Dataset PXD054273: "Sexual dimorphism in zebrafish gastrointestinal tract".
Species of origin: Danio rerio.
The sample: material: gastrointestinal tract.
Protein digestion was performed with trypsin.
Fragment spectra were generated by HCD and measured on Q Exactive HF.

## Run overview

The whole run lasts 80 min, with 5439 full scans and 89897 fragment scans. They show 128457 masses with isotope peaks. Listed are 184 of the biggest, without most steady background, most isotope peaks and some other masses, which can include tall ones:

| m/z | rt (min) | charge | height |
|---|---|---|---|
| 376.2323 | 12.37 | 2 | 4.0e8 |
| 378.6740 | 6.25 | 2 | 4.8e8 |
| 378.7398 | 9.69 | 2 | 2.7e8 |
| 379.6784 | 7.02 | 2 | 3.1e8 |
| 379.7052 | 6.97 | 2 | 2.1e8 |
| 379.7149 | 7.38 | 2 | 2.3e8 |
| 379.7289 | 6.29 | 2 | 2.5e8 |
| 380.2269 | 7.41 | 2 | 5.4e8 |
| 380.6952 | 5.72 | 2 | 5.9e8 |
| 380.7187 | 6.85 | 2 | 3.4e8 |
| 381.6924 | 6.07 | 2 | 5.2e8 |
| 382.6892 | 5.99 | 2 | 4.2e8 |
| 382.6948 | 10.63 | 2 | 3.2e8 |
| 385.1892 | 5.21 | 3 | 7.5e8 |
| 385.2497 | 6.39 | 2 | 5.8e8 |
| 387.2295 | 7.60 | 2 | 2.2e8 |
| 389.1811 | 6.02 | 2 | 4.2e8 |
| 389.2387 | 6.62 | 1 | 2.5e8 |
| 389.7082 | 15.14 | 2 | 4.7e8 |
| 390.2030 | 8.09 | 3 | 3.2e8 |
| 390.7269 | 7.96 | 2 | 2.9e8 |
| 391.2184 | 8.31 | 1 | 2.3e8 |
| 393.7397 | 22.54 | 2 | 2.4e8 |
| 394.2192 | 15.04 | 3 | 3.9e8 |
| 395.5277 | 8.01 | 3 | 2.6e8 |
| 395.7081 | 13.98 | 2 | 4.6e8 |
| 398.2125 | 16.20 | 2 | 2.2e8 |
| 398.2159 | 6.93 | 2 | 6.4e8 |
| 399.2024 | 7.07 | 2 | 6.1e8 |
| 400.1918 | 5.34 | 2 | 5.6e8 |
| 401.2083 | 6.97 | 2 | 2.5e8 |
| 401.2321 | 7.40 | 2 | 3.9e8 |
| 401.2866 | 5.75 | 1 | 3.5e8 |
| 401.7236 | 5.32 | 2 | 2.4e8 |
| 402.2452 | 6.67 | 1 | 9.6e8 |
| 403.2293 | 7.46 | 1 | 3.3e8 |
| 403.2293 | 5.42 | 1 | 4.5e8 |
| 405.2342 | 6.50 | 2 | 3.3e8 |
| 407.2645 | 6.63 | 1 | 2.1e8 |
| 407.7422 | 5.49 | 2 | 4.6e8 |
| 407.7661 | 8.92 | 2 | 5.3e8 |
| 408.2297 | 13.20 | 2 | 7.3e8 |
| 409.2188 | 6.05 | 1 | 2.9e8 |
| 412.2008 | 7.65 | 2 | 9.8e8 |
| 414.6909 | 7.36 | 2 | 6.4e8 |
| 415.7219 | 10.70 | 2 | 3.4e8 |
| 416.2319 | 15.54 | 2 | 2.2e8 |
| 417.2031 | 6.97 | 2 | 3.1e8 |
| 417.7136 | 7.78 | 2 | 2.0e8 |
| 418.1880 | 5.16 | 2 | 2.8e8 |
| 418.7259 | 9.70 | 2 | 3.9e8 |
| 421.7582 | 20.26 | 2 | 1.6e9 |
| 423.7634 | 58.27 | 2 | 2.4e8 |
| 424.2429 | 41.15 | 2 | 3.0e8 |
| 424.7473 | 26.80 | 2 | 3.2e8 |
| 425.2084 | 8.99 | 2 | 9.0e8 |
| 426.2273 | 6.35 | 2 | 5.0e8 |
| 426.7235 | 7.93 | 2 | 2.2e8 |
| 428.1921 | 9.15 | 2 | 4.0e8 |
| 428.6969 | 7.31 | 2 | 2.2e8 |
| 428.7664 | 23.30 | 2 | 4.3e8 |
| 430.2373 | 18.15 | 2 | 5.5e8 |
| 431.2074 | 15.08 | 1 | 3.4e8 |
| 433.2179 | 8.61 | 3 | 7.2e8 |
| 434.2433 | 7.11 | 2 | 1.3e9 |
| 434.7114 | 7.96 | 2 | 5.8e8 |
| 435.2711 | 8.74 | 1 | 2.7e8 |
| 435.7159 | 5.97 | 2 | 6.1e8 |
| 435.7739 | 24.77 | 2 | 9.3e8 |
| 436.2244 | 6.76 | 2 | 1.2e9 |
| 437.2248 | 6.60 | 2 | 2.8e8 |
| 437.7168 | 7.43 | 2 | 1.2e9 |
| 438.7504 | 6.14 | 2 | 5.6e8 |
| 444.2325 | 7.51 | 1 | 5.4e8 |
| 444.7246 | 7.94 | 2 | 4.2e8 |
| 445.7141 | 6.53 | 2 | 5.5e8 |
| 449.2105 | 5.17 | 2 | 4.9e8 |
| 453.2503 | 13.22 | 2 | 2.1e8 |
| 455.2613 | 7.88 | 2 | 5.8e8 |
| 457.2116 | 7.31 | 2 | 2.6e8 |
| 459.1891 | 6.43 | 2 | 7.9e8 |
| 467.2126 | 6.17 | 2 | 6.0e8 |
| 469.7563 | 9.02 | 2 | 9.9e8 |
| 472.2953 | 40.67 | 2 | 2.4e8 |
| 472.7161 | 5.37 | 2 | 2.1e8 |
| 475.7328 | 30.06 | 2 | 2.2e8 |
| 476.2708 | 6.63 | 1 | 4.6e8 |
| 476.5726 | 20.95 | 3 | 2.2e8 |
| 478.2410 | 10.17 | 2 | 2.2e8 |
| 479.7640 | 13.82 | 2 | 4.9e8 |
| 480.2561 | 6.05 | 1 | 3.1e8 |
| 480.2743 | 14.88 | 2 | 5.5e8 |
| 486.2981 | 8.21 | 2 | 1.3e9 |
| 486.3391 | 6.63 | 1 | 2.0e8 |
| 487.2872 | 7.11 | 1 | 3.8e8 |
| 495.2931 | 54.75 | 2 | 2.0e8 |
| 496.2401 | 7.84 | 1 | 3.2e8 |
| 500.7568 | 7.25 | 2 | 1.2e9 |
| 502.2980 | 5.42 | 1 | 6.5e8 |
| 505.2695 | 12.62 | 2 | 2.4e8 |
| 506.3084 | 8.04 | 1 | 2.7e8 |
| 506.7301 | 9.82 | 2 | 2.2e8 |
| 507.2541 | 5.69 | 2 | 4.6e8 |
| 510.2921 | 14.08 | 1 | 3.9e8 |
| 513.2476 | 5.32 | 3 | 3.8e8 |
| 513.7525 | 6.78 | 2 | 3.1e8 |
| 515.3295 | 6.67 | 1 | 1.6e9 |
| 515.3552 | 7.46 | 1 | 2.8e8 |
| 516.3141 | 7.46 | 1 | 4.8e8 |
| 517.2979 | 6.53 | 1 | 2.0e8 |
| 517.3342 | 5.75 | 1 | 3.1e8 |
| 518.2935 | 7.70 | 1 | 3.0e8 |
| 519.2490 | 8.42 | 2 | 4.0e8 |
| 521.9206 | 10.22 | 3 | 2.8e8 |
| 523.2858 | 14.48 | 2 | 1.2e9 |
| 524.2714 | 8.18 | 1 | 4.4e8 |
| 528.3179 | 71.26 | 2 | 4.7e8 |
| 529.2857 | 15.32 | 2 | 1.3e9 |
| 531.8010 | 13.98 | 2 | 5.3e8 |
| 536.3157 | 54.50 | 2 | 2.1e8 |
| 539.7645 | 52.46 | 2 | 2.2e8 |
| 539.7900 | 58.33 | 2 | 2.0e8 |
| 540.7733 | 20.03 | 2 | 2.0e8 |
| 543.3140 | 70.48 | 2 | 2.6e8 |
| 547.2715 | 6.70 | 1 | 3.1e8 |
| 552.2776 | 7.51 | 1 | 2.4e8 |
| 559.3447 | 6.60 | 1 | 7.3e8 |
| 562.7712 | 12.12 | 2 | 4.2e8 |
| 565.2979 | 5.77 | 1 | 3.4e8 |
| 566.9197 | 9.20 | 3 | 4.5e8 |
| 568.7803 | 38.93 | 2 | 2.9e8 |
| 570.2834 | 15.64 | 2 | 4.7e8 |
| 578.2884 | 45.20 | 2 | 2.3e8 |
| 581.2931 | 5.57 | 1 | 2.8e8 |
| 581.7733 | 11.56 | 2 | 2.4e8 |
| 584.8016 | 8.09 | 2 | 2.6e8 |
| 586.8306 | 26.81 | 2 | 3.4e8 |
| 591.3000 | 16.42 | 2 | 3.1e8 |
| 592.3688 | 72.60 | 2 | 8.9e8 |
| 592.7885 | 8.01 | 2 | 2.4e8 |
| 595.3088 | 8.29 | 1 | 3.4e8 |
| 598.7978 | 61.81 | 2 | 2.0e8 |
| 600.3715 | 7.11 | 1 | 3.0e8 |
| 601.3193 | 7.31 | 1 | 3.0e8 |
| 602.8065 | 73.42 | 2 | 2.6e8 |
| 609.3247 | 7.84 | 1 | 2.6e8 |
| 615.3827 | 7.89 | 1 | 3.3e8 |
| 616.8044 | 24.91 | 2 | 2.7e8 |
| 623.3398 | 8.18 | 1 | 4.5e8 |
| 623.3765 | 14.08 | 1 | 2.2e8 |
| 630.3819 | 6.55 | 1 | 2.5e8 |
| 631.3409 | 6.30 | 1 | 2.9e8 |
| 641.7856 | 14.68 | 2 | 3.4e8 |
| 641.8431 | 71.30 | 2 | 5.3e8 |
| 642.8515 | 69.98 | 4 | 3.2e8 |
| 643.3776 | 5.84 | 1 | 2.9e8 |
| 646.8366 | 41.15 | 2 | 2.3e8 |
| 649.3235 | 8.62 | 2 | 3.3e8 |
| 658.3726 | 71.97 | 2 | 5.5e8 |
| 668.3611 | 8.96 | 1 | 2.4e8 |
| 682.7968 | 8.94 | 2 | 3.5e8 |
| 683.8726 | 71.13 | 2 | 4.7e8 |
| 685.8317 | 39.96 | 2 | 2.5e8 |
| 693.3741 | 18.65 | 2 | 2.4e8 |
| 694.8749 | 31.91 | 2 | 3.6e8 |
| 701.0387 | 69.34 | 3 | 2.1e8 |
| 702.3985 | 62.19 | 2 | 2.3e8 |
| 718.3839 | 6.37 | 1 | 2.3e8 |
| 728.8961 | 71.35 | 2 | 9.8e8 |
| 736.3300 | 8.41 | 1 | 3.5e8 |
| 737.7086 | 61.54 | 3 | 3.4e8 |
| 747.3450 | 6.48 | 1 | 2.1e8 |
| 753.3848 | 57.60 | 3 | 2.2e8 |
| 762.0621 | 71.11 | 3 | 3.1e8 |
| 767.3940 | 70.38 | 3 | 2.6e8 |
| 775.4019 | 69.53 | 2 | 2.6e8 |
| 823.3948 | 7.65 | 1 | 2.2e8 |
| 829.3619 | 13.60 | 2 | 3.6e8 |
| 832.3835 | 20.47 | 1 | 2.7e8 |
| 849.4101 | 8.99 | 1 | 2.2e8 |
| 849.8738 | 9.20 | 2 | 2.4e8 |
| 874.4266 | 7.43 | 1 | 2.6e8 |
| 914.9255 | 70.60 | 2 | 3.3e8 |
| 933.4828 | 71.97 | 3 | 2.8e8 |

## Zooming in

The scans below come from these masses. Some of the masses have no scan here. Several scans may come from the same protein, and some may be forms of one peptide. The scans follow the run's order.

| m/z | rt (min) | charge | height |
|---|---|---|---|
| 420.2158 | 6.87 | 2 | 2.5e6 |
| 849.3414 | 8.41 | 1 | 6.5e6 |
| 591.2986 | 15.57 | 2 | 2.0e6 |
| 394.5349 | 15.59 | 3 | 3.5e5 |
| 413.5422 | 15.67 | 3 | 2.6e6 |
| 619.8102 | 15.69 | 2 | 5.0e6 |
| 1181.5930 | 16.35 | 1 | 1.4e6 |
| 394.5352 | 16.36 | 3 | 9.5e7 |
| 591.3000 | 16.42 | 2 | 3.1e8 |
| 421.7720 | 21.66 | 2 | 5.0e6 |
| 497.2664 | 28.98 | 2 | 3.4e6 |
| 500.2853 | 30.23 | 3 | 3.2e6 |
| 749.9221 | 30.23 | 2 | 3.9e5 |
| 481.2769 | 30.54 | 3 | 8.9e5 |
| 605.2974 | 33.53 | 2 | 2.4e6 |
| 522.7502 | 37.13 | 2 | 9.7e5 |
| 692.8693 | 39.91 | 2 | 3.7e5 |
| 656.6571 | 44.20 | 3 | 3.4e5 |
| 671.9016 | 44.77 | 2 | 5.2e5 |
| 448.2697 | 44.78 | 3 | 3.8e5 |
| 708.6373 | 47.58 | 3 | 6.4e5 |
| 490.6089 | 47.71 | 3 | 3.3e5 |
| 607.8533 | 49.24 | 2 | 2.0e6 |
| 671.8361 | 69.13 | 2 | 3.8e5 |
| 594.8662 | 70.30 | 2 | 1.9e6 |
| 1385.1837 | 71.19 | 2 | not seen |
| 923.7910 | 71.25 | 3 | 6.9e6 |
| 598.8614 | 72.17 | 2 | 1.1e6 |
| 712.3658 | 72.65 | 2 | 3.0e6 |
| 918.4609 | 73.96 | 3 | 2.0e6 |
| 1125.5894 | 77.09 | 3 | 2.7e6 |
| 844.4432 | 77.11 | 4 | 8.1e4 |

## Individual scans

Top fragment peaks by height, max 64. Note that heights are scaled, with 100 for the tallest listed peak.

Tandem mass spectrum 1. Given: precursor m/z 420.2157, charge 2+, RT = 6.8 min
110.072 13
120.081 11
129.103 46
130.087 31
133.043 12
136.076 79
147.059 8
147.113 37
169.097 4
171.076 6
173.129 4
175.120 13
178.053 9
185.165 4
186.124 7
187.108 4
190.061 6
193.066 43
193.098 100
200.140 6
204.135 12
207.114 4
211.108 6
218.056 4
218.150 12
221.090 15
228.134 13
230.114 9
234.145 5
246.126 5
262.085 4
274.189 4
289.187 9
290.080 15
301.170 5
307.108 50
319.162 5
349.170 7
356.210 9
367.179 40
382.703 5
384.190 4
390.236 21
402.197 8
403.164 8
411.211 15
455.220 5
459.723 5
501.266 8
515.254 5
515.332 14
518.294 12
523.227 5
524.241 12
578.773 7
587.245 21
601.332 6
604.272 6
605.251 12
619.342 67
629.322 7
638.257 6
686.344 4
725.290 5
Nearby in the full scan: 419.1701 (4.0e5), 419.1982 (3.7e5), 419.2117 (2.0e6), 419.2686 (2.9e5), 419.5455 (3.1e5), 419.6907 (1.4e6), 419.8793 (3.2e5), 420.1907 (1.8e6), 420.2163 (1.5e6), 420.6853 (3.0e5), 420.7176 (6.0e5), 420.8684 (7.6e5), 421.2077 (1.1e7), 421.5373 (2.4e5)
ID: GYTQTAAK (confidence 99%)
From: Carboxypeptidase A1 (cpa1, Q4VBJ2)
Peak identities:
129.103 → y1-H2O
130.087 → y1-NH3
136.076 → immonium Y
147.113 → y1
187.108 → y4-NH3++
193.098 → a2
200.140 → y2-H2O
218.150 → y2
221.090 → b2
230.114 → int(TQ)
289.187 → y3
301.170 → y6-H2O++
382.703 → y7-H2O++
390.236 → y4
402.197 → int(TQTA)
411.211 → parent-H2O++
501.266 → y5-NH3
518.294 → y5
601.332 → y6-H2O
604.272 → b6-H2O
605.251 → b6-NH3
619.342 → y6

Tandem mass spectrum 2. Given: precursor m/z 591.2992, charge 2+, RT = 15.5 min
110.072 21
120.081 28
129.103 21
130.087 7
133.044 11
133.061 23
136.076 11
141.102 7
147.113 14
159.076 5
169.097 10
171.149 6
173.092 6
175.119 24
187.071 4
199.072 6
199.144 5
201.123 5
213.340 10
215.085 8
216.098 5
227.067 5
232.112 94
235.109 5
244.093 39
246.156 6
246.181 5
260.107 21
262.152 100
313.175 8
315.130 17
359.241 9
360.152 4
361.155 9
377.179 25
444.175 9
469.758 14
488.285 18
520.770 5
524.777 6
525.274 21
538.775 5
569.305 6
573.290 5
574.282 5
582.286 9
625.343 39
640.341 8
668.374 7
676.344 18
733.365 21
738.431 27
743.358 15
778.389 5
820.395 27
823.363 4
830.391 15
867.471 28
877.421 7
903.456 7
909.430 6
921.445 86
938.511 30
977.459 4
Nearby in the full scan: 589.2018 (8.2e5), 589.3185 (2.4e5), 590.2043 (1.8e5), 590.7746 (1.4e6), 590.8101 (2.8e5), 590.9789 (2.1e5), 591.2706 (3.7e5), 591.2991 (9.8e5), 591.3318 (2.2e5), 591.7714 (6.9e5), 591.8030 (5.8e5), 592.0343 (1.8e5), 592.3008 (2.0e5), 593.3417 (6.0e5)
ID: DQAELHELAR (confidence 99%)
From: Carboxypeptidase A1 (cpa1, Q4VBJ2)
Peak identities:
110.072 → immonium H
175.119 → y1
216.098 → a2
227.067 → b2-NH3
244.093 → b2
246.156 → y2
313.175 → y5++
315.130 → b3
359.241 → y3
444.175 → b4
469.758 → y8++
488.285 → y4
524.777 → y9-H2O++
525.274 → y9-NH3++
625.343 → y5
738.431 → y6
823.363 → b7
867.471 → y7
938.511 → y8

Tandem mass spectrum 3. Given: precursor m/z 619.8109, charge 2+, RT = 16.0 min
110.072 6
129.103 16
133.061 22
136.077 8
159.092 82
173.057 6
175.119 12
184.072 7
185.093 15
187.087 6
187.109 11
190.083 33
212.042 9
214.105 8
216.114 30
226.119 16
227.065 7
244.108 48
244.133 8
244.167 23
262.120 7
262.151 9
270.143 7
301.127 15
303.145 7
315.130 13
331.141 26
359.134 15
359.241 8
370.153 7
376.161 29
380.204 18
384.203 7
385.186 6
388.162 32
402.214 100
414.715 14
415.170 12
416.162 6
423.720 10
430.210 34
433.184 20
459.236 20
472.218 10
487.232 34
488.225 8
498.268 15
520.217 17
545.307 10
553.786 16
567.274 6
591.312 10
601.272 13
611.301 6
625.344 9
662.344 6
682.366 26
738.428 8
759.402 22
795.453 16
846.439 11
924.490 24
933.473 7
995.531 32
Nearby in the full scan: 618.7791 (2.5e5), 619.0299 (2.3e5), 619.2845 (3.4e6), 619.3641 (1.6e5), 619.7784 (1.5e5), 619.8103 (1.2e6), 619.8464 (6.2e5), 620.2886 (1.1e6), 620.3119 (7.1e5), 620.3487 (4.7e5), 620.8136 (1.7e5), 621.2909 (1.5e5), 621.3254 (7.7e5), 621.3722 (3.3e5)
Relative to scan 2, the neutral mass is about 57.02 Da heavier. Shared peaks include that scan's b3, y1 and y3. Shifted by that mass: scan 2's y4 to 545.307, y5 to 682.366, y6 to 795.453, y7 to 924.490, y8 to 995.531.
ID: DQAELHE[+57.0215]LAR (confidence 75%); DQAELH[+57.0215]ELAR (confidence 10%)
Localization is not certain.
From: Carboxypeptidase A1 (cpa1, Q4VBJ2)
Peak identities for the leading candidate:
110.072 → immonium H
175.119 → y1
227.065 → b2-NH3
315.130 → b3
359.241 → y3
488.225 → b8-H2O++
498.268 → y8++
545.307 → y4
553.786 → y9-NH3++
611.301 → parent-NH3++
682.366 → y5
795.453 → y6
924.490 → y7
995.531 → y8

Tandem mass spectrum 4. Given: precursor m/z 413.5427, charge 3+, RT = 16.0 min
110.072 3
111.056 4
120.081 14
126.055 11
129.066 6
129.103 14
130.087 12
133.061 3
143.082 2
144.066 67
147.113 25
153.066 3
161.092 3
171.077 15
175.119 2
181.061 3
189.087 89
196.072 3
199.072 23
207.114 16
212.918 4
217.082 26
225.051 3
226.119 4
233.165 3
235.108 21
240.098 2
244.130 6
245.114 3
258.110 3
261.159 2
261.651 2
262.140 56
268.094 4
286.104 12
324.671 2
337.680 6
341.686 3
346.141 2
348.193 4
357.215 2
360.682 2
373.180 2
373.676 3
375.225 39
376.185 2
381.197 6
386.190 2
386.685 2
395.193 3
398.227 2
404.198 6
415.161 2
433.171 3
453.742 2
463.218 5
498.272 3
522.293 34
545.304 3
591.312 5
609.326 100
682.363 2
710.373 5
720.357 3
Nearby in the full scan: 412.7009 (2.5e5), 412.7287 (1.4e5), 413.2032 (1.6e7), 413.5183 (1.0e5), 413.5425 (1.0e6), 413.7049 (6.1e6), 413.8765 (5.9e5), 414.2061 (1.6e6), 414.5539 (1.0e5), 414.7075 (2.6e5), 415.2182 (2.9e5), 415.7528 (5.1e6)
ID: DQAELHE[+57.0215]LAR (confidence 35%); DQAELH[+57.0215]ELAR (confidence 5%)
Localization is not certain.
From: Carboxypeptidase A1 (cpa1, Q4VBJ2), if the peptide is right
Peak identities for the leading candidate:
110.072 → immonium H
175.119 → y1
341.686 → y5++
398.227 → y6++
453.742 → y7-H2O++
498.272 → y8++
545.304 → y4
682.363 → y5

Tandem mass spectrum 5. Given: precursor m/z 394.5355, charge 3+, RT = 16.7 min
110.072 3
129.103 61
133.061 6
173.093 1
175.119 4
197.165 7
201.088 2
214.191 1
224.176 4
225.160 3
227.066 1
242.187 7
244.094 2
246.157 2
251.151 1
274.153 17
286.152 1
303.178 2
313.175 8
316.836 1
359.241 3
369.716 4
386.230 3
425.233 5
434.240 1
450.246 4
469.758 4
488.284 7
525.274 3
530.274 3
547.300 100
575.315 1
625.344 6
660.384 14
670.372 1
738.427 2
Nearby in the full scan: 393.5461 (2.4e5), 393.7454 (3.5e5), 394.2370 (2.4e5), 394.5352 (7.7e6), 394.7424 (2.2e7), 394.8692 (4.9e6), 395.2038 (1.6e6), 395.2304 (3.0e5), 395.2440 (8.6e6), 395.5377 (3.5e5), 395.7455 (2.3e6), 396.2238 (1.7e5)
The same neutral mass as scan 2, in a different charge state. Recurring here: scan 2's y1, y2, y3, y4, y5, y5++, y6 and y8++.
ID: DQAELHELAR (confidence 99%)
From: Carboxypeptidase A1 (cpa1, Q4VBJ2)
Peak identities:
110.072 → immonium H
175.119 → y1
227.066 → b2-NH3
244.094 → b2
246.157 → y2
313.175 → y5++
359.241 → y3
369.716 → y6++
425.233 → y7-H2O++
434.240 → y7++
469.758 → y8++
488.284 → y4
525.274 → y9-NH3++
625.344 → y5
738.427 → y6

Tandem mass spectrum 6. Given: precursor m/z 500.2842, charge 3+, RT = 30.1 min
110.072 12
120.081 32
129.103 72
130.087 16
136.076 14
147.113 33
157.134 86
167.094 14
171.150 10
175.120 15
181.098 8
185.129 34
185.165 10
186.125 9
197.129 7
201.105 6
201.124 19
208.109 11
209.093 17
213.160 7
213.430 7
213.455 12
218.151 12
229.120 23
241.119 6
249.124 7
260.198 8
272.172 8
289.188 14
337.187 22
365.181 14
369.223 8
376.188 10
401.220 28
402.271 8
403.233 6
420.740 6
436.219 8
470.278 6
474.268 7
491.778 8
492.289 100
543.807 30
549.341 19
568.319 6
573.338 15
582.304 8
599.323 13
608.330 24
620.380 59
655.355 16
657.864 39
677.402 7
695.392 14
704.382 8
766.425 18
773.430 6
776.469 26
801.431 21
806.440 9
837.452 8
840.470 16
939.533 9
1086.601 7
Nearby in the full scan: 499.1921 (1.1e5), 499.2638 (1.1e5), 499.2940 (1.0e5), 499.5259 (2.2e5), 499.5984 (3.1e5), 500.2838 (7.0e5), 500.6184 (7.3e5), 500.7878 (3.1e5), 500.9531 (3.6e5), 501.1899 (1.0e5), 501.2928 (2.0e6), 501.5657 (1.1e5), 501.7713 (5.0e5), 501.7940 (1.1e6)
ID: AIVEFVK[+57.0215]SHGNLK (confidence 90%)
From: Carboxypeptidase A1 (cpa1, Q4VBJ2)
Peak identities:
110.072 → immonium H
120.081 → immonium F
129.103 → y1-H2O
130.087 → y1-NH3
147.113 → y1
157.134 → a2
185.129 → b2
260.198 → y2
376.188 → int(VEF)
420.740 → y7++
470.278 → y8++
543.807 → y9++
568.319 → y5
599.323 → y10-H2O++
608.330 → y10++
655.355 → y6
657.864 → y11++
840.470 → y7
939.533 → y8
1086.601 → y9

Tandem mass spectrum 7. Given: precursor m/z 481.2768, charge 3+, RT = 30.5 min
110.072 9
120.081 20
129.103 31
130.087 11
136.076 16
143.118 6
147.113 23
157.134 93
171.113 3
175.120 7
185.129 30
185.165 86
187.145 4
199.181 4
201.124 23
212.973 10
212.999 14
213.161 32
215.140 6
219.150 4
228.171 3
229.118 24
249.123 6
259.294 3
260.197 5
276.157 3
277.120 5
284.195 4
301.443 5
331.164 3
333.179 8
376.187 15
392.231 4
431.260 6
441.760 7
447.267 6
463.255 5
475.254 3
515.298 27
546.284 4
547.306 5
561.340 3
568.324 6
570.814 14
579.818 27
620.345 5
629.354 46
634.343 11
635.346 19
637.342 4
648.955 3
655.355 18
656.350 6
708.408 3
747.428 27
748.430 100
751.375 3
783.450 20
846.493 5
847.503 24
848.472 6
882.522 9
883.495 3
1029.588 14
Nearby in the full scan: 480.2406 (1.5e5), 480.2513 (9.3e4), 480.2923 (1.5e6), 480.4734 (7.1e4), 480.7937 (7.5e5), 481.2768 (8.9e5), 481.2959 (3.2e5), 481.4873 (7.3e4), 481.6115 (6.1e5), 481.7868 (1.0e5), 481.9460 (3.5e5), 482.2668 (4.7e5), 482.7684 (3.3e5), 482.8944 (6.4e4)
Against scan 6, the neutral mass is about 57.02 Da lighter. The peaks in common include scan 6's b2, y1, y2, y5 and y6. Moved by the same mass, divided by the ion's charge: that scan's y7 to 783.450, y7++ to 392.231, y8 to 882.522, y8++ to 441.760, y9 to 1029.588.
ID: AIVEFVKSHGNLK (confidence 99%)
From: Carboxypeptidase A1 (cpa1, Q4VBJ2)
Peak identities:
110.072 → immonium H
120.081 → immonium F
129.103 → y1-H2O
130.087 → y1-NH3
147.113 → y1
157.134 → a2
185.129 → b2
185.165 → int(IV-CO)
201.124 → int(VE-CO)
213.161 → int(IV)
228.171 → int(VK)
229.118 → int(VE)
249.123 → int(EF-CO)
260.197 → y2
277.120 → int(EF)
284.195 → b3
376.187 → int(VEF)
392.231 → y7++
431.260 → y4
441.760 → y8++
475.254 → int(VEFV)
515.298 → y9++
568.324 → y5
570.814 → y10-H2O++
579.818 → y10++
620.345 → y11-H2O++
629.354 → y11++
637.342 → y6-H2O
655.355 → y6
783.450 → y7
882.522 → y8
1029.588 → y9

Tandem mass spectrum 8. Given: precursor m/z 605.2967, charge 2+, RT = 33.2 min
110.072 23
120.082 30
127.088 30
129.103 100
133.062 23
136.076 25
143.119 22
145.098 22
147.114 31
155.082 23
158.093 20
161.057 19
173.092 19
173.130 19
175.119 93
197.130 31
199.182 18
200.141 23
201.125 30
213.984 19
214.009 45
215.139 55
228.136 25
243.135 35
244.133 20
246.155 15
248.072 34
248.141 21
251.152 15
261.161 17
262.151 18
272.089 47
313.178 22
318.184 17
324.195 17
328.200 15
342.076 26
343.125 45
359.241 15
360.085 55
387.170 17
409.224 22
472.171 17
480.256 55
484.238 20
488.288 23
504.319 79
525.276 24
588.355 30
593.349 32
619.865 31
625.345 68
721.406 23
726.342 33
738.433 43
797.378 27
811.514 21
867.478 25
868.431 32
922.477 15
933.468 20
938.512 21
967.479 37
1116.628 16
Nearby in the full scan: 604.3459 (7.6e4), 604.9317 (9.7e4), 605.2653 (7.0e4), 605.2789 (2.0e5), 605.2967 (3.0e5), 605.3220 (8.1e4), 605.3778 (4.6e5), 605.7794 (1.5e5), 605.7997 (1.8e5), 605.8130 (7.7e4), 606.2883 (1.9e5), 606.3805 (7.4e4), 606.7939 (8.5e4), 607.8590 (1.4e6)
Relative to scan 5, this peptide measures about 27.99 Da heavier. The peaks in common include scan 5's y1, y2, y3, y4, y5, y5++ and y6. Moved by the same mass: scan 5's b2 to 272.089.
ID: [+27.9949]-DQAELHELAR (confidence 90%)
From: Carboxypeptidase A1 (cpa1, Q4VBJ2)
Peak identities:
110.072 → immonium H
158.093 → y1-NH3
175.119 → y1
246.155 → y2
272.089 → b2
313.178 → y5++
343.125 → b3
359.241 → y3
472.171 → b4
488.288 → y4
525.276 → y9-NH3++
625.345 → y5
721.406 → y6-NH3
738.433 → y6
867.478 → y7
938.512 → y8

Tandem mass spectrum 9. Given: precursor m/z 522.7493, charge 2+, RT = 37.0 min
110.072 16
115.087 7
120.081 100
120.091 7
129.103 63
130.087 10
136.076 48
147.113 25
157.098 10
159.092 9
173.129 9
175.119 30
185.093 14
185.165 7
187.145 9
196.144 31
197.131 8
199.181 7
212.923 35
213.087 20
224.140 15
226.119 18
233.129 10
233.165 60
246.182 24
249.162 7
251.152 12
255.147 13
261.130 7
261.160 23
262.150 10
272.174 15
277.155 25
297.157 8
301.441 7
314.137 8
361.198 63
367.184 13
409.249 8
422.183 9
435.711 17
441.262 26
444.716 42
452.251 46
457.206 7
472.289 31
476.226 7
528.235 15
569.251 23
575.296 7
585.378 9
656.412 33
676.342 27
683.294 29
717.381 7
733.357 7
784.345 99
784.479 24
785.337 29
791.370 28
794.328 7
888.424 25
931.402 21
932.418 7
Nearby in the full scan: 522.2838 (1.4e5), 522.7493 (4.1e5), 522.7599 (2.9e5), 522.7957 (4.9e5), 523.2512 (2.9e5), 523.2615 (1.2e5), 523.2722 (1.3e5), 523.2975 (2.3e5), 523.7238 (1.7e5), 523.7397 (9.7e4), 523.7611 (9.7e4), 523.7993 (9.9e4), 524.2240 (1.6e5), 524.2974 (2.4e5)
ID: LFTNFC[+57.0215]SR (confidence 99%)
From: Protein-lysine N-trimethyltransferase SMYD5 (smyd5, F1RET2)
Peak identities:
120.081 → immonium F
175.119 → y1
233.165 → a2
261.160 → b2
262.150 → y2
422.183 → y3
457.206 → y7-H2O++
569.251 → y4
683.294 → y5
784.345 → y6
931.402 → y7

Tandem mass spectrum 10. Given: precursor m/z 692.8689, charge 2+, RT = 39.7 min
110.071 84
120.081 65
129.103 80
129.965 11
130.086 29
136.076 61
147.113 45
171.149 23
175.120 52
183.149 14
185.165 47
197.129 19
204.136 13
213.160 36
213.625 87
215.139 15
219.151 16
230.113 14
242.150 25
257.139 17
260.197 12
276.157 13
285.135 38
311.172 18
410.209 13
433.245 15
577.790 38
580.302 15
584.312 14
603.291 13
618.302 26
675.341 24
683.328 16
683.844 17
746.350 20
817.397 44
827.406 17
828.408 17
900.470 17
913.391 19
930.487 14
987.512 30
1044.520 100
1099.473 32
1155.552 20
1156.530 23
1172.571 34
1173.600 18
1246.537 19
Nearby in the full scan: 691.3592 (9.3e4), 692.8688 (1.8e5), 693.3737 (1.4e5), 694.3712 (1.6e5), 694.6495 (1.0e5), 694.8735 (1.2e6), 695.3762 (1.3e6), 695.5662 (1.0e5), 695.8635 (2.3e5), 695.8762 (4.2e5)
ID: VLQGGLAQQEWR (confidence 99%)
From: Proteasome activator complex subunit 4A (psme4a, F1QFR9) (or a close relative)
Peak identities:
175.120 → y1
185.165 → a2
213.160 → b2
242.150 → int(GLA)
577.790 → y10-H2O++
618.302 → y4
746.350 → y5
817.397 → y6
930.487 → y7
987.512 → y8
1044.520 → y9
1155.552 → y10-NH3
1172.571 → y10

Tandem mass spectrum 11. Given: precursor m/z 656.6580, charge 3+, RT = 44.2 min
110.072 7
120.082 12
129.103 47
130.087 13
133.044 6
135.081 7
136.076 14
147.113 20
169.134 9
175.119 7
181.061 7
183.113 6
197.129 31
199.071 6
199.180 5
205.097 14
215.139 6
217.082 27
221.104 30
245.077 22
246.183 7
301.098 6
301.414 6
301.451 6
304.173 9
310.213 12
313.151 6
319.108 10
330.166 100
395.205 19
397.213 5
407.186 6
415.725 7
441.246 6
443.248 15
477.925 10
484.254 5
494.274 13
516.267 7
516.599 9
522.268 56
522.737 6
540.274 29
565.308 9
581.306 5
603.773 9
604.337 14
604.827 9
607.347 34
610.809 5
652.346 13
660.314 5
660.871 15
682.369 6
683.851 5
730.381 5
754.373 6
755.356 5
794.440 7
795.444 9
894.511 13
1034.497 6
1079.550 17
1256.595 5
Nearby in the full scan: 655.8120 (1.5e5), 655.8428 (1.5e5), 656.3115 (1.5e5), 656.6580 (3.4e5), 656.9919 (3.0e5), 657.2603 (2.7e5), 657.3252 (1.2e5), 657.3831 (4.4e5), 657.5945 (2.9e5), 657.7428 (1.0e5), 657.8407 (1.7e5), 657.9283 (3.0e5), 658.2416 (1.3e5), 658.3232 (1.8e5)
ID: no peptide assigned

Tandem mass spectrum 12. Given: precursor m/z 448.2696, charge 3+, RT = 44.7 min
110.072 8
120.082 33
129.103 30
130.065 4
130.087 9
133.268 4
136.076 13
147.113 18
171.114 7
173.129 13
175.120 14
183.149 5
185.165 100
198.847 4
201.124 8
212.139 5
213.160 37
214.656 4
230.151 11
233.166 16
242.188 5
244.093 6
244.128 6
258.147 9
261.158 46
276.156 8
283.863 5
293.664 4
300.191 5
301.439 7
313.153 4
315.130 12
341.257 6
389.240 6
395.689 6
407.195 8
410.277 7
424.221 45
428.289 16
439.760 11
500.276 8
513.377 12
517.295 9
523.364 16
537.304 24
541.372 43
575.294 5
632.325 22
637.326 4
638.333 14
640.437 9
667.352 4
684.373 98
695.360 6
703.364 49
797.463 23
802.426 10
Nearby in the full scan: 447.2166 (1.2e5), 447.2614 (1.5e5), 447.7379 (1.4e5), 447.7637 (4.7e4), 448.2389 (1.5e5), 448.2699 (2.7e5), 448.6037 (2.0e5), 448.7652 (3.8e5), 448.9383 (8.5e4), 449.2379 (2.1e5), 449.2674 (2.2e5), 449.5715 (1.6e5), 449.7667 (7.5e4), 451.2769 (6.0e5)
ID: KLVSIVADQLEK (confidence 99%)
From: UDP-N-acetylglucosamine--peptide N-acetylglucosaminyltransferase 110 kDa subunit (ogt.1, A0A0R4IVJ0)
Peak identities:
129.103 → y1-H2O
130.087 → y1-NH3
147.113 → y1
242.188 → b2
258.147 → y2-H2O
276.156 → y2
300.191 → int(LVS)
315.130 → int(ADQ)
341.257 → b3
389.240 → y3
410.277 → b4-H2O
428.289 → b4
500.276 → y4-NH3
513.377 → a5
517.295 → y4
523.364 → b5-H2O
541.372 → b5
632.325 → y5
640.437 → b6
703.364 → y6
802.426 → y7

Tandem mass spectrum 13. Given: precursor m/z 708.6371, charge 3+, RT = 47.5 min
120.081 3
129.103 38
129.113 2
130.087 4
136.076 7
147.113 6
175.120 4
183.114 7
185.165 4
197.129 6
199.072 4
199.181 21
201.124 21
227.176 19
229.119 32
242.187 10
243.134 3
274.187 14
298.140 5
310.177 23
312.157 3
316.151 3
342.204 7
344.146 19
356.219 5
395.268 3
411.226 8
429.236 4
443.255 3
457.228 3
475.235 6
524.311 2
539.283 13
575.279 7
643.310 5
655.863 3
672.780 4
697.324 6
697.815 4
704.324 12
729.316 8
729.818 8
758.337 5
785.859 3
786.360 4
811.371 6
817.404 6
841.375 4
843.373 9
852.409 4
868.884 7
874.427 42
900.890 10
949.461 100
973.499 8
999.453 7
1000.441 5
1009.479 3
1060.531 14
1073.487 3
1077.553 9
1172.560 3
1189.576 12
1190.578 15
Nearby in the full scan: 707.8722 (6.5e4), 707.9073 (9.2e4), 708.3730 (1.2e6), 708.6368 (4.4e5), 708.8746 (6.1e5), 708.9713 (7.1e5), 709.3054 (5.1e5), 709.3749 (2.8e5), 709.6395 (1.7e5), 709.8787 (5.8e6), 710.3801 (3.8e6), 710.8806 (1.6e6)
ID: unknown
Seems to contain ions of: ILESVGIEADDVR [z=2] - y1 175.120, b2 227.176, y2 274.187, b3 356.219, y5 575.279, y6 704.324, y7 817.404, y8 874.427, y9 973.499, y10 1060.531, y11 1189.576

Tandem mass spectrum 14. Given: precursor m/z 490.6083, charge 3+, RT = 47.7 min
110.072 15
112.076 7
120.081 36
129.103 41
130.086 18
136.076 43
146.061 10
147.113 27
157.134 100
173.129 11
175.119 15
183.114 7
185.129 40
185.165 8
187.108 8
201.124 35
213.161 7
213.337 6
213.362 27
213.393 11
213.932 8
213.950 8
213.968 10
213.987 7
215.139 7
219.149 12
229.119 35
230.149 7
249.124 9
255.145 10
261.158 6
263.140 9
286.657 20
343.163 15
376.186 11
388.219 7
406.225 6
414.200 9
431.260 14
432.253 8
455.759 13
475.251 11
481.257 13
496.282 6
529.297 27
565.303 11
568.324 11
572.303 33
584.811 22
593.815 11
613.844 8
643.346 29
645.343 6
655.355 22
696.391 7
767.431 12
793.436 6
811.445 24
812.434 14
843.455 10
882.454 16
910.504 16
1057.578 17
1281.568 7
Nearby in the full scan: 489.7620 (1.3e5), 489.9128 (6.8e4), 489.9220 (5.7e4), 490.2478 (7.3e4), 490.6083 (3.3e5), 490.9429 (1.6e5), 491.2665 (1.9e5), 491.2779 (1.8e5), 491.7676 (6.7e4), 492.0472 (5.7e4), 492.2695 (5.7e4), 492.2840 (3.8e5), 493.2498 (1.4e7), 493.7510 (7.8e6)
Against scan 7, this peptide measures about 27.99 Da heavier. Shared peaks include that scan's b2, y1, y4, y5 and y6. Moved by the same mass, divided by the ion's charge: scan 7's y7 to 811.445, y7++ to 406.225, y8 to 910.504, y8++ to 455.759, y9 to 1057.578.
ID: AIVEFVK[+27.9949]SHGNLK (confidence 85%)
From: Carboxypeptidase A1 (cpa1, Q4VBJ2)
Peak identities:
110.072 → immonium H
120.081 → immonium F
129.103 → y1-H2O
130.086 → y1-NH3
147.113 → y1
157.134 → a2
185.129 → b2
185.165 → int(IV-CO)
201.124 → int(VE-CO)
213.161 → int(IV)
229.119 → int(VE)
376.186 → int(VEF)
406.225 → y7++
431.260 → y4
455.759 → y8++
529.297 → y9++
568.324 → y5
584.811 → y10-H2O++
593.815 → y10++
643.346 → y11++
655.355 → y6
793.436 → y7-H2O
811.445 → y7
910.504 → y8
1057.578 → y9

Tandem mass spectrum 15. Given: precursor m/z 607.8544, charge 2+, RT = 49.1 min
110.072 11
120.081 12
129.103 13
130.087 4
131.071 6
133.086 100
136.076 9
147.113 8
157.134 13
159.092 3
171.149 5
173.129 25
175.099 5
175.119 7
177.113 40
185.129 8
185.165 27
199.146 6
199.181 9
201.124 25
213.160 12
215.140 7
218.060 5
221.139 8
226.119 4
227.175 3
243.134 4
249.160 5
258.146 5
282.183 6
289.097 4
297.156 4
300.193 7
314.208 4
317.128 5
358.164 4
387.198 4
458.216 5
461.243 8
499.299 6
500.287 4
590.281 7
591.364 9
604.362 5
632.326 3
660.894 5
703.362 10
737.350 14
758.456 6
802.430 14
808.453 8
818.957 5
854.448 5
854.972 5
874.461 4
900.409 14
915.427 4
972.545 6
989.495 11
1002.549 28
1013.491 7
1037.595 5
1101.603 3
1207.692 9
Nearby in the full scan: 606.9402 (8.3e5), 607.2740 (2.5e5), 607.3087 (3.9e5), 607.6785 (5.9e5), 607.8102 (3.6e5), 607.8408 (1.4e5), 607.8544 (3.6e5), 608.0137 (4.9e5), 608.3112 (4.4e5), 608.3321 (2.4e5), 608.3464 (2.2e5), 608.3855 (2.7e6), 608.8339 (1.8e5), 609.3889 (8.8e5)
Against scan 12, the neutral mass is about 128.09 Da lighter. The peaks in common include that scan's y1, y5, y6 and y7. Shifted by that mass: that scan's b3 to 213.160 (b2 here), b4 to 300.193 (b3 here).
ID: LVSIVADQLEK (confidence 99%)
From: UDP-N-acetylglucosamine--peptide N-acetylglucosaminyltransferase 110 kDa subunit (ogt.1, A0A0R4IVJ0)
Peak identities:
129.103 → y1-H2O
130.087 → y1-NH3
147.113 → y1
185.165 → a2
213.160 → b2
258.146 → y2-H2O
282.183 → b3-H2O
300.193 → b3
632.326 → y5
703.362 → y6
802.430 → y7
808.453 → b8-H2O
1002.549 → y9

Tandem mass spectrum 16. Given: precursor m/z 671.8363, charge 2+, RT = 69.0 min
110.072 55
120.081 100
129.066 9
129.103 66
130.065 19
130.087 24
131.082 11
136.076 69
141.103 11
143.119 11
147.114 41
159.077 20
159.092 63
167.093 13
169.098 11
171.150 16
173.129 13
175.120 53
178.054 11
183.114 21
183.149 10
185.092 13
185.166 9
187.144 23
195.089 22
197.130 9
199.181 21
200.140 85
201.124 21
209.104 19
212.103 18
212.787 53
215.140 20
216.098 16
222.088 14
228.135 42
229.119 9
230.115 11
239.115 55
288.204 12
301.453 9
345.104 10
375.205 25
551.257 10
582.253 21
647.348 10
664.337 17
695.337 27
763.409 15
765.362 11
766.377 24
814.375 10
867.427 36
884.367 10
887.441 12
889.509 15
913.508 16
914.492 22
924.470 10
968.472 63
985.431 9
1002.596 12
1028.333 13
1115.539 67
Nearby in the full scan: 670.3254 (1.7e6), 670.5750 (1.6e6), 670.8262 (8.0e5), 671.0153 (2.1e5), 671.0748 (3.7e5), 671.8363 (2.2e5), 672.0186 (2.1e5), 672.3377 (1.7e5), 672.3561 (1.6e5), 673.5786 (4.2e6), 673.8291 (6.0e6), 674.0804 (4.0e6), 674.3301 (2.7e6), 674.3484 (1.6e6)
ID: NLFTTALYEDR (confidence 99%)
From: Protein-lysine N-trimethyltransferase SMYD5 (smyd5, F1RET2)
Peak identities:
120.081 → immonium F
136.076 → immonium Y
175.120 → y1
200.140 → a2
228.135 → b2
375.205 → b3
582.253 → y4
695.337 → y5
766.377 → y6
867.427 → y7
968.472 → y8
1115.539 → y9

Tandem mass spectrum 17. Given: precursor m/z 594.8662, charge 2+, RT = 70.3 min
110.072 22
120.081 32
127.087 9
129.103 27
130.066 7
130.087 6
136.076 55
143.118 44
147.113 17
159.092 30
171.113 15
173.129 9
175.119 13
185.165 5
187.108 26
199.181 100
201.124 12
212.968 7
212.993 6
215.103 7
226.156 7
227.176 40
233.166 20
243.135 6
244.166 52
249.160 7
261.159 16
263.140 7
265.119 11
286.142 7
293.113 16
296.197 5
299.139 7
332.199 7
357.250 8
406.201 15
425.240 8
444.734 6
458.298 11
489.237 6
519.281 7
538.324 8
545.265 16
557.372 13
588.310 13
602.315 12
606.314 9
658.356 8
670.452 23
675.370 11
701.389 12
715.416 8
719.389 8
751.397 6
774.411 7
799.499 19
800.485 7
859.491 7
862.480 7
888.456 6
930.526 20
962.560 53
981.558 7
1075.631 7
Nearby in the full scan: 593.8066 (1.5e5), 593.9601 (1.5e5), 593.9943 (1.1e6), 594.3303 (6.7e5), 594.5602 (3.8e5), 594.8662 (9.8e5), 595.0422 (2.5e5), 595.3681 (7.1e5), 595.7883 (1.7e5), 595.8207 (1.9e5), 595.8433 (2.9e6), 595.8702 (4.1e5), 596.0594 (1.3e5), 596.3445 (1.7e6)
ID: LLYELVTIPK (confidence 99%)
From: Proteasome activator complex subunit 4A (psme4a, F1QFR9) (or a close relative)
Peak identities:
129.103 → y1-H2O
130.087 → y1-NH3
136.076 → immonium Y
147.113 → y1
173.129 → int(VT-CO)
199.181 → a2
201.124 → int(VT)
226.156 → y2-H2O
227.176 → b2
243.135 → int(EL)
244.166 → y2
265.119 → int(YE-CO)
293.113 → int(YE)
357.250 → y3
406.201 → int(LYE)
458.298 → y4
519.281 → b4
538.324 → y9++
557.372 → y5
670.452 → y6
799.499 → y7
962.560 → y8
1075.631 → y9
Probably co-isolated: FLAALSAALADK [z=2] - b2 261.159, b3 332.199, y7 675.370, y9 859.491, y10 930.526

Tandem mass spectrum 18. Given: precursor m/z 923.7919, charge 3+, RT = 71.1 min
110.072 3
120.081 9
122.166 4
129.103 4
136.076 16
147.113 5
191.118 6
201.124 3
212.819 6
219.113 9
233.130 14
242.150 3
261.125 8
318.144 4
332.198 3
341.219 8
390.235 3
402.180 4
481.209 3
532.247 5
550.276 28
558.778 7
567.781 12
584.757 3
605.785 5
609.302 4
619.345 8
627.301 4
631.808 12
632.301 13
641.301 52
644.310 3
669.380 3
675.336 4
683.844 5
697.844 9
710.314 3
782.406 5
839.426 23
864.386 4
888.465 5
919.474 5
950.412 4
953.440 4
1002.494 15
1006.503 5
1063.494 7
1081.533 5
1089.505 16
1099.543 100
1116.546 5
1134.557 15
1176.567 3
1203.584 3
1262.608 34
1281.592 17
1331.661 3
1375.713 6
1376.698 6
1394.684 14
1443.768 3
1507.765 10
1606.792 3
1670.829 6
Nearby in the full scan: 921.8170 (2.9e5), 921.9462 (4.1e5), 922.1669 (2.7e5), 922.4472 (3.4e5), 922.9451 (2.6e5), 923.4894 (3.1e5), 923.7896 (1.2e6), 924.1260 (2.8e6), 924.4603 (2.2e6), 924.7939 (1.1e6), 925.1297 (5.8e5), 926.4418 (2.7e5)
Against scan 1, the neutral mass is about 1929.94 Da heavier. The peaks in common include scan 1's y1, y4 and y6.
ID: AFLSIHSYSQM[+15.9949]LLYPYGYTQTAAK (confidence 99%)
From: Carboxypeptidase A1 (cpa1, Q4VBJ2)
Peak identities:
110.072 → immonium H
120.081 → immonium F
129.103 → y1-H2O
136.076 → immonium Y
147.113 → y1
191.118 → a2
201.124 → y2-NH3
219.113 → b2
261.125 → int(M[+15.9949]L)
318.144 → int(PYG)
332.198 → b3
390.235 → y4
481.209 → int(YPYG)
550.276 → y10++
558.778 → b10-H2O++
567.781 → b10++
619.345 → y6
631.808 → y11++
632.301 → b11-H2O++
641.301 → b11++
669.380 → b6
697.844 → b12++
710.314 → int(PYGYTQ)
782.406 → y7
839.426 → y8
919.474 → b8
1002.494 → y9
1006.503 → b9
1081.533 → y10-H2O
1099.543 → y10
1116.546 → b10-H2O
1134.557 → b10
1262.608 → y11
1281.592 → b11
1394.684 → b12
1443.768 → b13-CH4SO
1507.765 → b13
1670.829 → b14

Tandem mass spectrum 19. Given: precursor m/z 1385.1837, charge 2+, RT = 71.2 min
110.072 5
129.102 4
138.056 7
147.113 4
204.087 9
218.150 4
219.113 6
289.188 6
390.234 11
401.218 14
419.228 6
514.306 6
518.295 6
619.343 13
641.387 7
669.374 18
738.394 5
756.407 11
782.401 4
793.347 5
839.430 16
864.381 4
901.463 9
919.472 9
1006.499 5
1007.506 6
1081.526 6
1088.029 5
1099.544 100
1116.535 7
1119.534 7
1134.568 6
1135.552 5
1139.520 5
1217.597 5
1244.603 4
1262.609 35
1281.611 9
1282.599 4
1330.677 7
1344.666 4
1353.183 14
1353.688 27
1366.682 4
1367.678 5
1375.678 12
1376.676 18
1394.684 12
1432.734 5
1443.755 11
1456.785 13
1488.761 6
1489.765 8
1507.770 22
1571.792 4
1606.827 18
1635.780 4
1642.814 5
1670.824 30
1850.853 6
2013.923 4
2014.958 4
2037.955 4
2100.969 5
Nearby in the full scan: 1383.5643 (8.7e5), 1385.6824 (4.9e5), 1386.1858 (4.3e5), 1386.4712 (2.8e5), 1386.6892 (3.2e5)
Same neutral mass as scan 18, in a different charge state and at about the same time. The peaks in common include that scan's b14, y1, y4, y6, y7, y8, y10 and y11.
ID: AFLSIHSYSQM[+15.9949]LLYPYGYTQTAAK (confidence 99%)
From: Carboxypeptidase A1 (cpa1, Q4VBJ2)
Peak identities:
110.072 → immonium H
129.102 → y1-H2O
147.113 → y1
218.150 → y2
219.113 → b2
289.188 → y3
390.234 → y4
401.218 → b4-H2O
419.228 → b4
514.306 → b5-H2O
518.295 → y5
619.343 → y6
669.374 → b6
738.394 → b7-H2O
756.407 → b7
782.401 → y7
839.430 → y8
901.463 → b8-H2O
919.472 → b8
1006.499 → b9
1007.506 → b9 isotope
1081.526 → y10-H2O
1099.544 → y10
1116.535 → b10-H2O
1119.534 → y19++
1134.568 → b10
1217.597 → b11-CH4SO
1244.603 → y11-H2O
1262.609 → y11
1281.611 → b11
1330.677 → b12-CH4SO
1353.183 → parent-CH4SO++
1353.688 → parent-CH4SO++ isotope
1366.682 → a12
1367.678 → a12 isotope
1375.678 → y12
1376.676 → parent-NH3++
1394.684 → b12
1488.761 → y13
1489.765 → b13-H2O
1507.770 → b13
1606.827 → b14-CH4SO
1670.824 → b14
2100.969 → y18

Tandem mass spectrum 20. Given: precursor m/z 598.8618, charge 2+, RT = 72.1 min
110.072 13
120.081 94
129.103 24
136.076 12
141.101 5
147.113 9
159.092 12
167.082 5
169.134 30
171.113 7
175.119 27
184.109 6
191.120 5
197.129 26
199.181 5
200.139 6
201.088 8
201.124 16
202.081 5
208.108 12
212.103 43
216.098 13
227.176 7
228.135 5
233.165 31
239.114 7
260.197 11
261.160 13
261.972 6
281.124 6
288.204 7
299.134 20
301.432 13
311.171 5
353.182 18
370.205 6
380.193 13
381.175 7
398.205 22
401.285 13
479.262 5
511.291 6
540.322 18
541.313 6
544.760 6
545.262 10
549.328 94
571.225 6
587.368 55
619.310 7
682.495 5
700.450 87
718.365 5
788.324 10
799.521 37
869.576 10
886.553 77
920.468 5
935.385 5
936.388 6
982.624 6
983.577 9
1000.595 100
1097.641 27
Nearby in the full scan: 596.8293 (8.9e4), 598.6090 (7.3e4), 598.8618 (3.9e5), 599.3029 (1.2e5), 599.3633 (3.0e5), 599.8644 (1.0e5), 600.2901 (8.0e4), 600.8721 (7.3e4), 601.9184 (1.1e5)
ID: VPNSVIWLLR (confidence 99%)
From: UDP-N-acetylglucosamine--peptide N-acetylglucosaminyltransferase 110 kDa subunit (ogt.1, A0A0R4IVJ0)
Peak identities:
159.092 → immonium W
169.134 → a2
175.119 → y1
184.109 → int(PN-CO)
197.129 → b2
199.181 → int(LL-CO)
202.081 → int(NS)
212.103 → int(PN)
227.176 → int(LL)
281.124 → int(PNS-H2O)
288.204 → y2
299.134 → int(PNS)
311.171 → b3
380.193 → b4-H2O
381.175 → b4-NH3
398.205 → b4
401.285 → y3
479.262 → b5-H2O
511.291 → int(PNSVI)
540.322 → y9-H2O++
549.328 → y9++
587.368 → y4
700.450 → y5
799.521 → y6
886.553 → y7
983.577 → y8-NH3
1000.595 → y8
1097.641 → y9

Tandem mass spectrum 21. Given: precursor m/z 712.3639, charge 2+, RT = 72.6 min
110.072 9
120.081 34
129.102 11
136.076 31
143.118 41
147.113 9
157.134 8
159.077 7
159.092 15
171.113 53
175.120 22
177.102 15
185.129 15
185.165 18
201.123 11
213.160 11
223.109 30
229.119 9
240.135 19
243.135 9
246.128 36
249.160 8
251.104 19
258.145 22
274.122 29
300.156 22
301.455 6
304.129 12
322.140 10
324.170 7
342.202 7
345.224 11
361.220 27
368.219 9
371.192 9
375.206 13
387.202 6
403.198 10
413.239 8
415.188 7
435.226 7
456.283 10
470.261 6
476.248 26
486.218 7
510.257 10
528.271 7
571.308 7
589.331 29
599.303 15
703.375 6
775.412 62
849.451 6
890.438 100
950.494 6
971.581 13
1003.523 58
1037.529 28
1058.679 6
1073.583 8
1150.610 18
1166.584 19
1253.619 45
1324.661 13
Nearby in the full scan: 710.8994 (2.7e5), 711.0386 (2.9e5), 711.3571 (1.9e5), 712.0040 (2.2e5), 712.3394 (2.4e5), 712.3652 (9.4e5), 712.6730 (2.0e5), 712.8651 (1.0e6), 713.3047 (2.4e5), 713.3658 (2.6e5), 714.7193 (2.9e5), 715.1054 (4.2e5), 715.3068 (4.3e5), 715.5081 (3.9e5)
ID: VASYLDWIDSVR (confidence 99%)
From: Vitamin K-dependent protein C (proca, Q7T3B6)
Peak identities:
136.076 → immonium Y
143.118 → a2
159.077 → int(AS)
159.092 → immonium W
171.113 → b2
175.120 → y1
201.123 → int(LD-CO)
223.109 → int(SY-CO)
229.119 → int(LD)
240.135 → b3-H2O
251.104 → int(SY)
258.145 → b3
304.129 → int(ASY-H2O)
322.140 → int(ASY)
361.220 → y3
403.198 → b4-H2O
435.226 → int(ASYL)
476.248 → y4
589.331 → y5
775.412 → y6
890.438 → y7
1003.523 → y8
1166.584 → y9
1253.619 → y10
1324.661 → y11

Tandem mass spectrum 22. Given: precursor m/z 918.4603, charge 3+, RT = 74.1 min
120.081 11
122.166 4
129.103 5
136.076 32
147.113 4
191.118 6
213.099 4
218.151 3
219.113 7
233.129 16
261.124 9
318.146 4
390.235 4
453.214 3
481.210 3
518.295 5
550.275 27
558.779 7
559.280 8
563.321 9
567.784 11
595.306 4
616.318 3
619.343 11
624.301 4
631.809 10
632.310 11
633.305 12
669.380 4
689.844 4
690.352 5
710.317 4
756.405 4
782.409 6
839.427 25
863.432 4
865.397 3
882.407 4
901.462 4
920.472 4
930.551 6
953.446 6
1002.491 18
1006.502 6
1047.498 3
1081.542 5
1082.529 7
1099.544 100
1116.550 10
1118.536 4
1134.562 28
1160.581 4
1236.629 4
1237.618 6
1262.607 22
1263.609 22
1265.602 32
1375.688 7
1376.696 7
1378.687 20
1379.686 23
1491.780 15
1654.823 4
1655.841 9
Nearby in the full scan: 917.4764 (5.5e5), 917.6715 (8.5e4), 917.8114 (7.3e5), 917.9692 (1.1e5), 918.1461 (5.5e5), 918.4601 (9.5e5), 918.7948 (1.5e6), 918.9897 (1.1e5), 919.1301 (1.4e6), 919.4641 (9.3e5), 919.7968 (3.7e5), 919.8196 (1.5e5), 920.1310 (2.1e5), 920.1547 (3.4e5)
Against scan 19, the neutral mass is about 15.99 Da lighter. Shared peaks include scan 19's y4, y5, y6, y7, y8, y10, y11 and y12. Shifted by that mass: scan 19's b11 to 1265.602, b12 to 1378.687, b13 to 1491.780, b14 to 1654.823.
ID: AFLSIHSYSQMLLYPYGYTQTAAK (confidence 99%)
From: Carboxypeptidase A1 (cpa1, Q4VBJ2)
Peak identities:
120.081 → immonium F
129.103 → y1-H2O
136.076 → immonium Y
147.113 → y1
191.118 → a2
218.151 → y2
219.113 → b2
233.129 → int(YP-CO)
261.124 → int(YP)
318.146 → int(PYG)
390.235 → y4
481.210 → int(YPYG)
518.295 → y5
550.275 → y10++
558.779 → b10-H2O++
559.280 → b10-H2O++ isotope
567.784 → b10++
619.343 → y6
624.301 → b11-H2O++
631.809 → y11++
632.310 → y11++ isotope
633.305 → b11++
669.380 → b6
689.844 → b12++
690.352 → b12++ isotope
710.317 → int(PYGYTQ)
756.405 → b7
782.409 → y7
839.427 → y8
901.462 → b8-H2O
1002.491 → y9
1006.502 → b9
1081.542 → y10-H2O
1099.544 → y10
1116.550 → b10-H2O
1118.536 → b19++
1134.562 → b10
1262.607 → y11
1263.609 → y11 isotope
1265.602 → b11
1375.688 → y12
1376.696 → y12 isotope
1378.687 → b12
1379.686 → b12 isotope
1491.780 → b13
1654.823 → b14

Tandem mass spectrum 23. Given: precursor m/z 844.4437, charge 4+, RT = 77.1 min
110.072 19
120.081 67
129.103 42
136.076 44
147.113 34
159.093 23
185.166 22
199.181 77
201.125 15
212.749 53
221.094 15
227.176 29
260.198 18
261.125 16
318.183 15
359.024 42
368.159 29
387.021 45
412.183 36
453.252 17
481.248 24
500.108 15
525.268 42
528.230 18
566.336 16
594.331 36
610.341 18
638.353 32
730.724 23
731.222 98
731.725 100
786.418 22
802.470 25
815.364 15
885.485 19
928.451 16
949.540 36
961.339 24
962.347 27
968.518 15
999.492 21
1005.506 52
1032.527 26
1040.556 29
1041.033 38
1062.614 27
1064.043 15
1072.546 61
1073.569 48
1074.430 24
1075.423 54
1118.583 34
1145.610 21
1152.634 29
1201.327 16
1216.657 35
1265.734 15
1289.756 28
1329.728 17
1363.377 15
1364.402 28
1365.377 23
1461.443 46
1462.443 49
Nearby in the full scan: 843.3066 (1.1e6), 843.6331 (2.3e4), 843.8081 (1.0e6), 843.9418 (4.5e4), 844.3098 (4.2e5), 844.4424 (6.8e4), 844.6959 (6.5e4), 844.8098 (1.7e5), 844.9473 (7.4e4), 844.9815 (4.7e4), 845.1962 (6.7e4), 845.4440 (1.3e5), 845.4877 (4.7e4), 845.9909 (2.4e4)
ID: YGFILPADQILPTAEETWLALM[+15.9949]VIM[+15.9949]EHIK (confidence 99%)
From: Carboxypeptidase A1 (cpa1, Q4VBJ2)
Peak identities:
110.072 → immonium H
120.081 → immonium F
129.103 → y1-H2O
136.076 → immonium Y
147.113 → y1
159.093 → immonium W
221.094 → b2
260.198 → y2
318.183 → int(GFI)
368.159 → b3
412.183 → int(PADQ)
453.252 → a4
481.248 → b4
525.268 → int(PADQI)
528.230 → int(PTAEE)
566.336 → a5
594.331 → b5
638.353 → int(PADQIL)
786.418 → y6
885.485 → y7
1005.506 → b9
1032.527 → y8
1064.043 → y18-NH3++
1072.546 → y18++
1118.583 → b10
1145.610 → y9
1216.657 → y10
1265.734 → y11-CH4SO
1329.728 → y11
Probably co-isolated: TANINLLFGEGSVILK [z=2] - y8 802.470, y9 949.540, b10 1073.569, y12 1289.756

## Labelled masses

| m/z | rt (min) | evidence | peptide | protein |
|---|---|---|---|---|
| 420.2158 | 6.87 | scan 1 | GYTQTAAK | cpa1 |
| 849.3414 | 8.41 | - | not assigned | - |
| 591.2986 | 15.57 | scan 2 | DQAELHELAR | cpa1 |
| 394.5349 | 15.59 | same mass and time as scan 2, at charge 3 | DQAELHELAR | cpa1 |
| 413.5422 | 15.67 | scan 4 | DQAELHE[+57.0215]LAR (only a guess) | cpa1, if the peptide is right |
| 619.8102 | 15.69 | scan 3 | DQAELHE[+57.0215]LAR (site uncertain) | cpa1 |
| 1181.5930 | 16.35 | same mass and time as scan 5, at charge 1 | DQAELHELAR | cpa1 |
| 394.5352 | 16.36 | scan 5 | DQAELHELAR | cpa1 |
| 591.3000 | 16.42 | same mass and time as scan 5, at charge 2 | DQAELHELAR | cpa1 |
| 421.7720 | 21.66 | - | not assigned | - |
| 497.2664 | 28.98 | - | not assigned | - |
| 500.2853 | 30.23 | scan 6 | AIVEFVK[+57.0215]SHGNLK | cpa1 |
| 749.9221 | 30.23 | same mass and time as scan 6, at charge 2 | AIVEFVK[+57.0215]SHGNLK | cpa1 |
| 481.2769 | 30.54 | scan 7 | AIVEFVKSHGNLK | cpa1 |
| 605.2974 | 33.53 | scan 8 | [+27.9949]-DQAELHELAR | cpa1 |
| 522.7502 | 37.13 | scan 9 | LFTNFC[+57.0215]SR | smyd5 |
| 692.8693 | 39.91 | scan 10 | VLQGGLAQQEWR | psme4a (or a close relative) |
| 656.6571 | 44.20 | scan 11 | not assigned | - |
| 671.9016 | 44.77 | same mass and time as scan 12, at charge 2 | KLVSIVADQLEK | ogt.1 |
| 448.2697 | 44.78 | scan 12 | KLVSIVADQLEK | ogt.1 |
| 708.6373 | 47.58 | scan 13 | not assigned | - |
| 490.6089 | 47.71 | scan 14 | AIVEFVK[+27.9949]SHGNLK | cpa1 |
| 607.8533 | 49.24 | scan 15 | LVSIVADQLEK | ogt.1 |
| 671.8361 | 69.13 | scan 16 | NLFTTALYEDR | smyd5 |
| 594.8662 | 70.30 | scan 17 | LLYELVTIPK | psme4a (or a close relative) |
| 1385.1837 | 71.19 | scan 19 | AFLSIHSYSQM[+15.9949]LLYPYGYTQTAAK | cpa1 |
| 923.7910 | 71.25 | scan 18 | AFLSIHSYSQM[+15.9949]LLYPYGYTQTAAK | cpa1 |
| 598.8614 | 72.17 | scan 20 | VPNSVIWLLR | ogt.1 |
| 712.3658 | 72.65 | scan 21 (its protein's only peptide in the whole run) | VASYLDWIDSVR | proca (rests on one peptide) |
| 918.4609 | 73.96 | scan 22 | AFLSIHSYSQMLLYPYGYTQTAAK | cpa1 |
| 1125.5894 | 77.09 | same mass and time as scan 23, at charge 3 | YGFILPADQILPTAEETWLALM[+15.9949]VIM[+15.9949]EHIK | cpa1 |
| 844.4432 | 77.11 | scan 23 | YGFILPADQILPTAEETWLALM[+15.9949]VIM[+15.9949]EHIK | cpa1 |

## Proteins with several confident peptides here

- Scans 1, 2, 3, 5, 6, 7, 8, 14, 18, 19, 22 and 23: 5 peptides of Carboxypeptidase A1 (cpa1, Q4VBJ2). These scans cover residues 287-333 and 386-414 of its 418 residues. Scan 4 may belong here too.
- Scans 9 and 16: 2 peptides of Protein-lysine N-trimethyltransferase SMYD5 (smyd5, F1RET2). These scans cover residues 188-195 and 221-231 of its 415 residues.
- Scans 10 and 17: 2 peptides of Proteasome activator complex subunit 4A (psme4a, F1QFR9). These scans cover residues 86-95 and 1457-1468 of its 1833 residues. Each could also come from a close relative.
- Scans 12, 15 and 20: 3 peptides of UDP-N-acetylglucosamine--peptide N-acetylglucosaminyltransferase 110 kDa subunit (ogt.1, A0A0R4IVJ0). These scans cover residues 544-555 and 922-931 of its 1102 residues.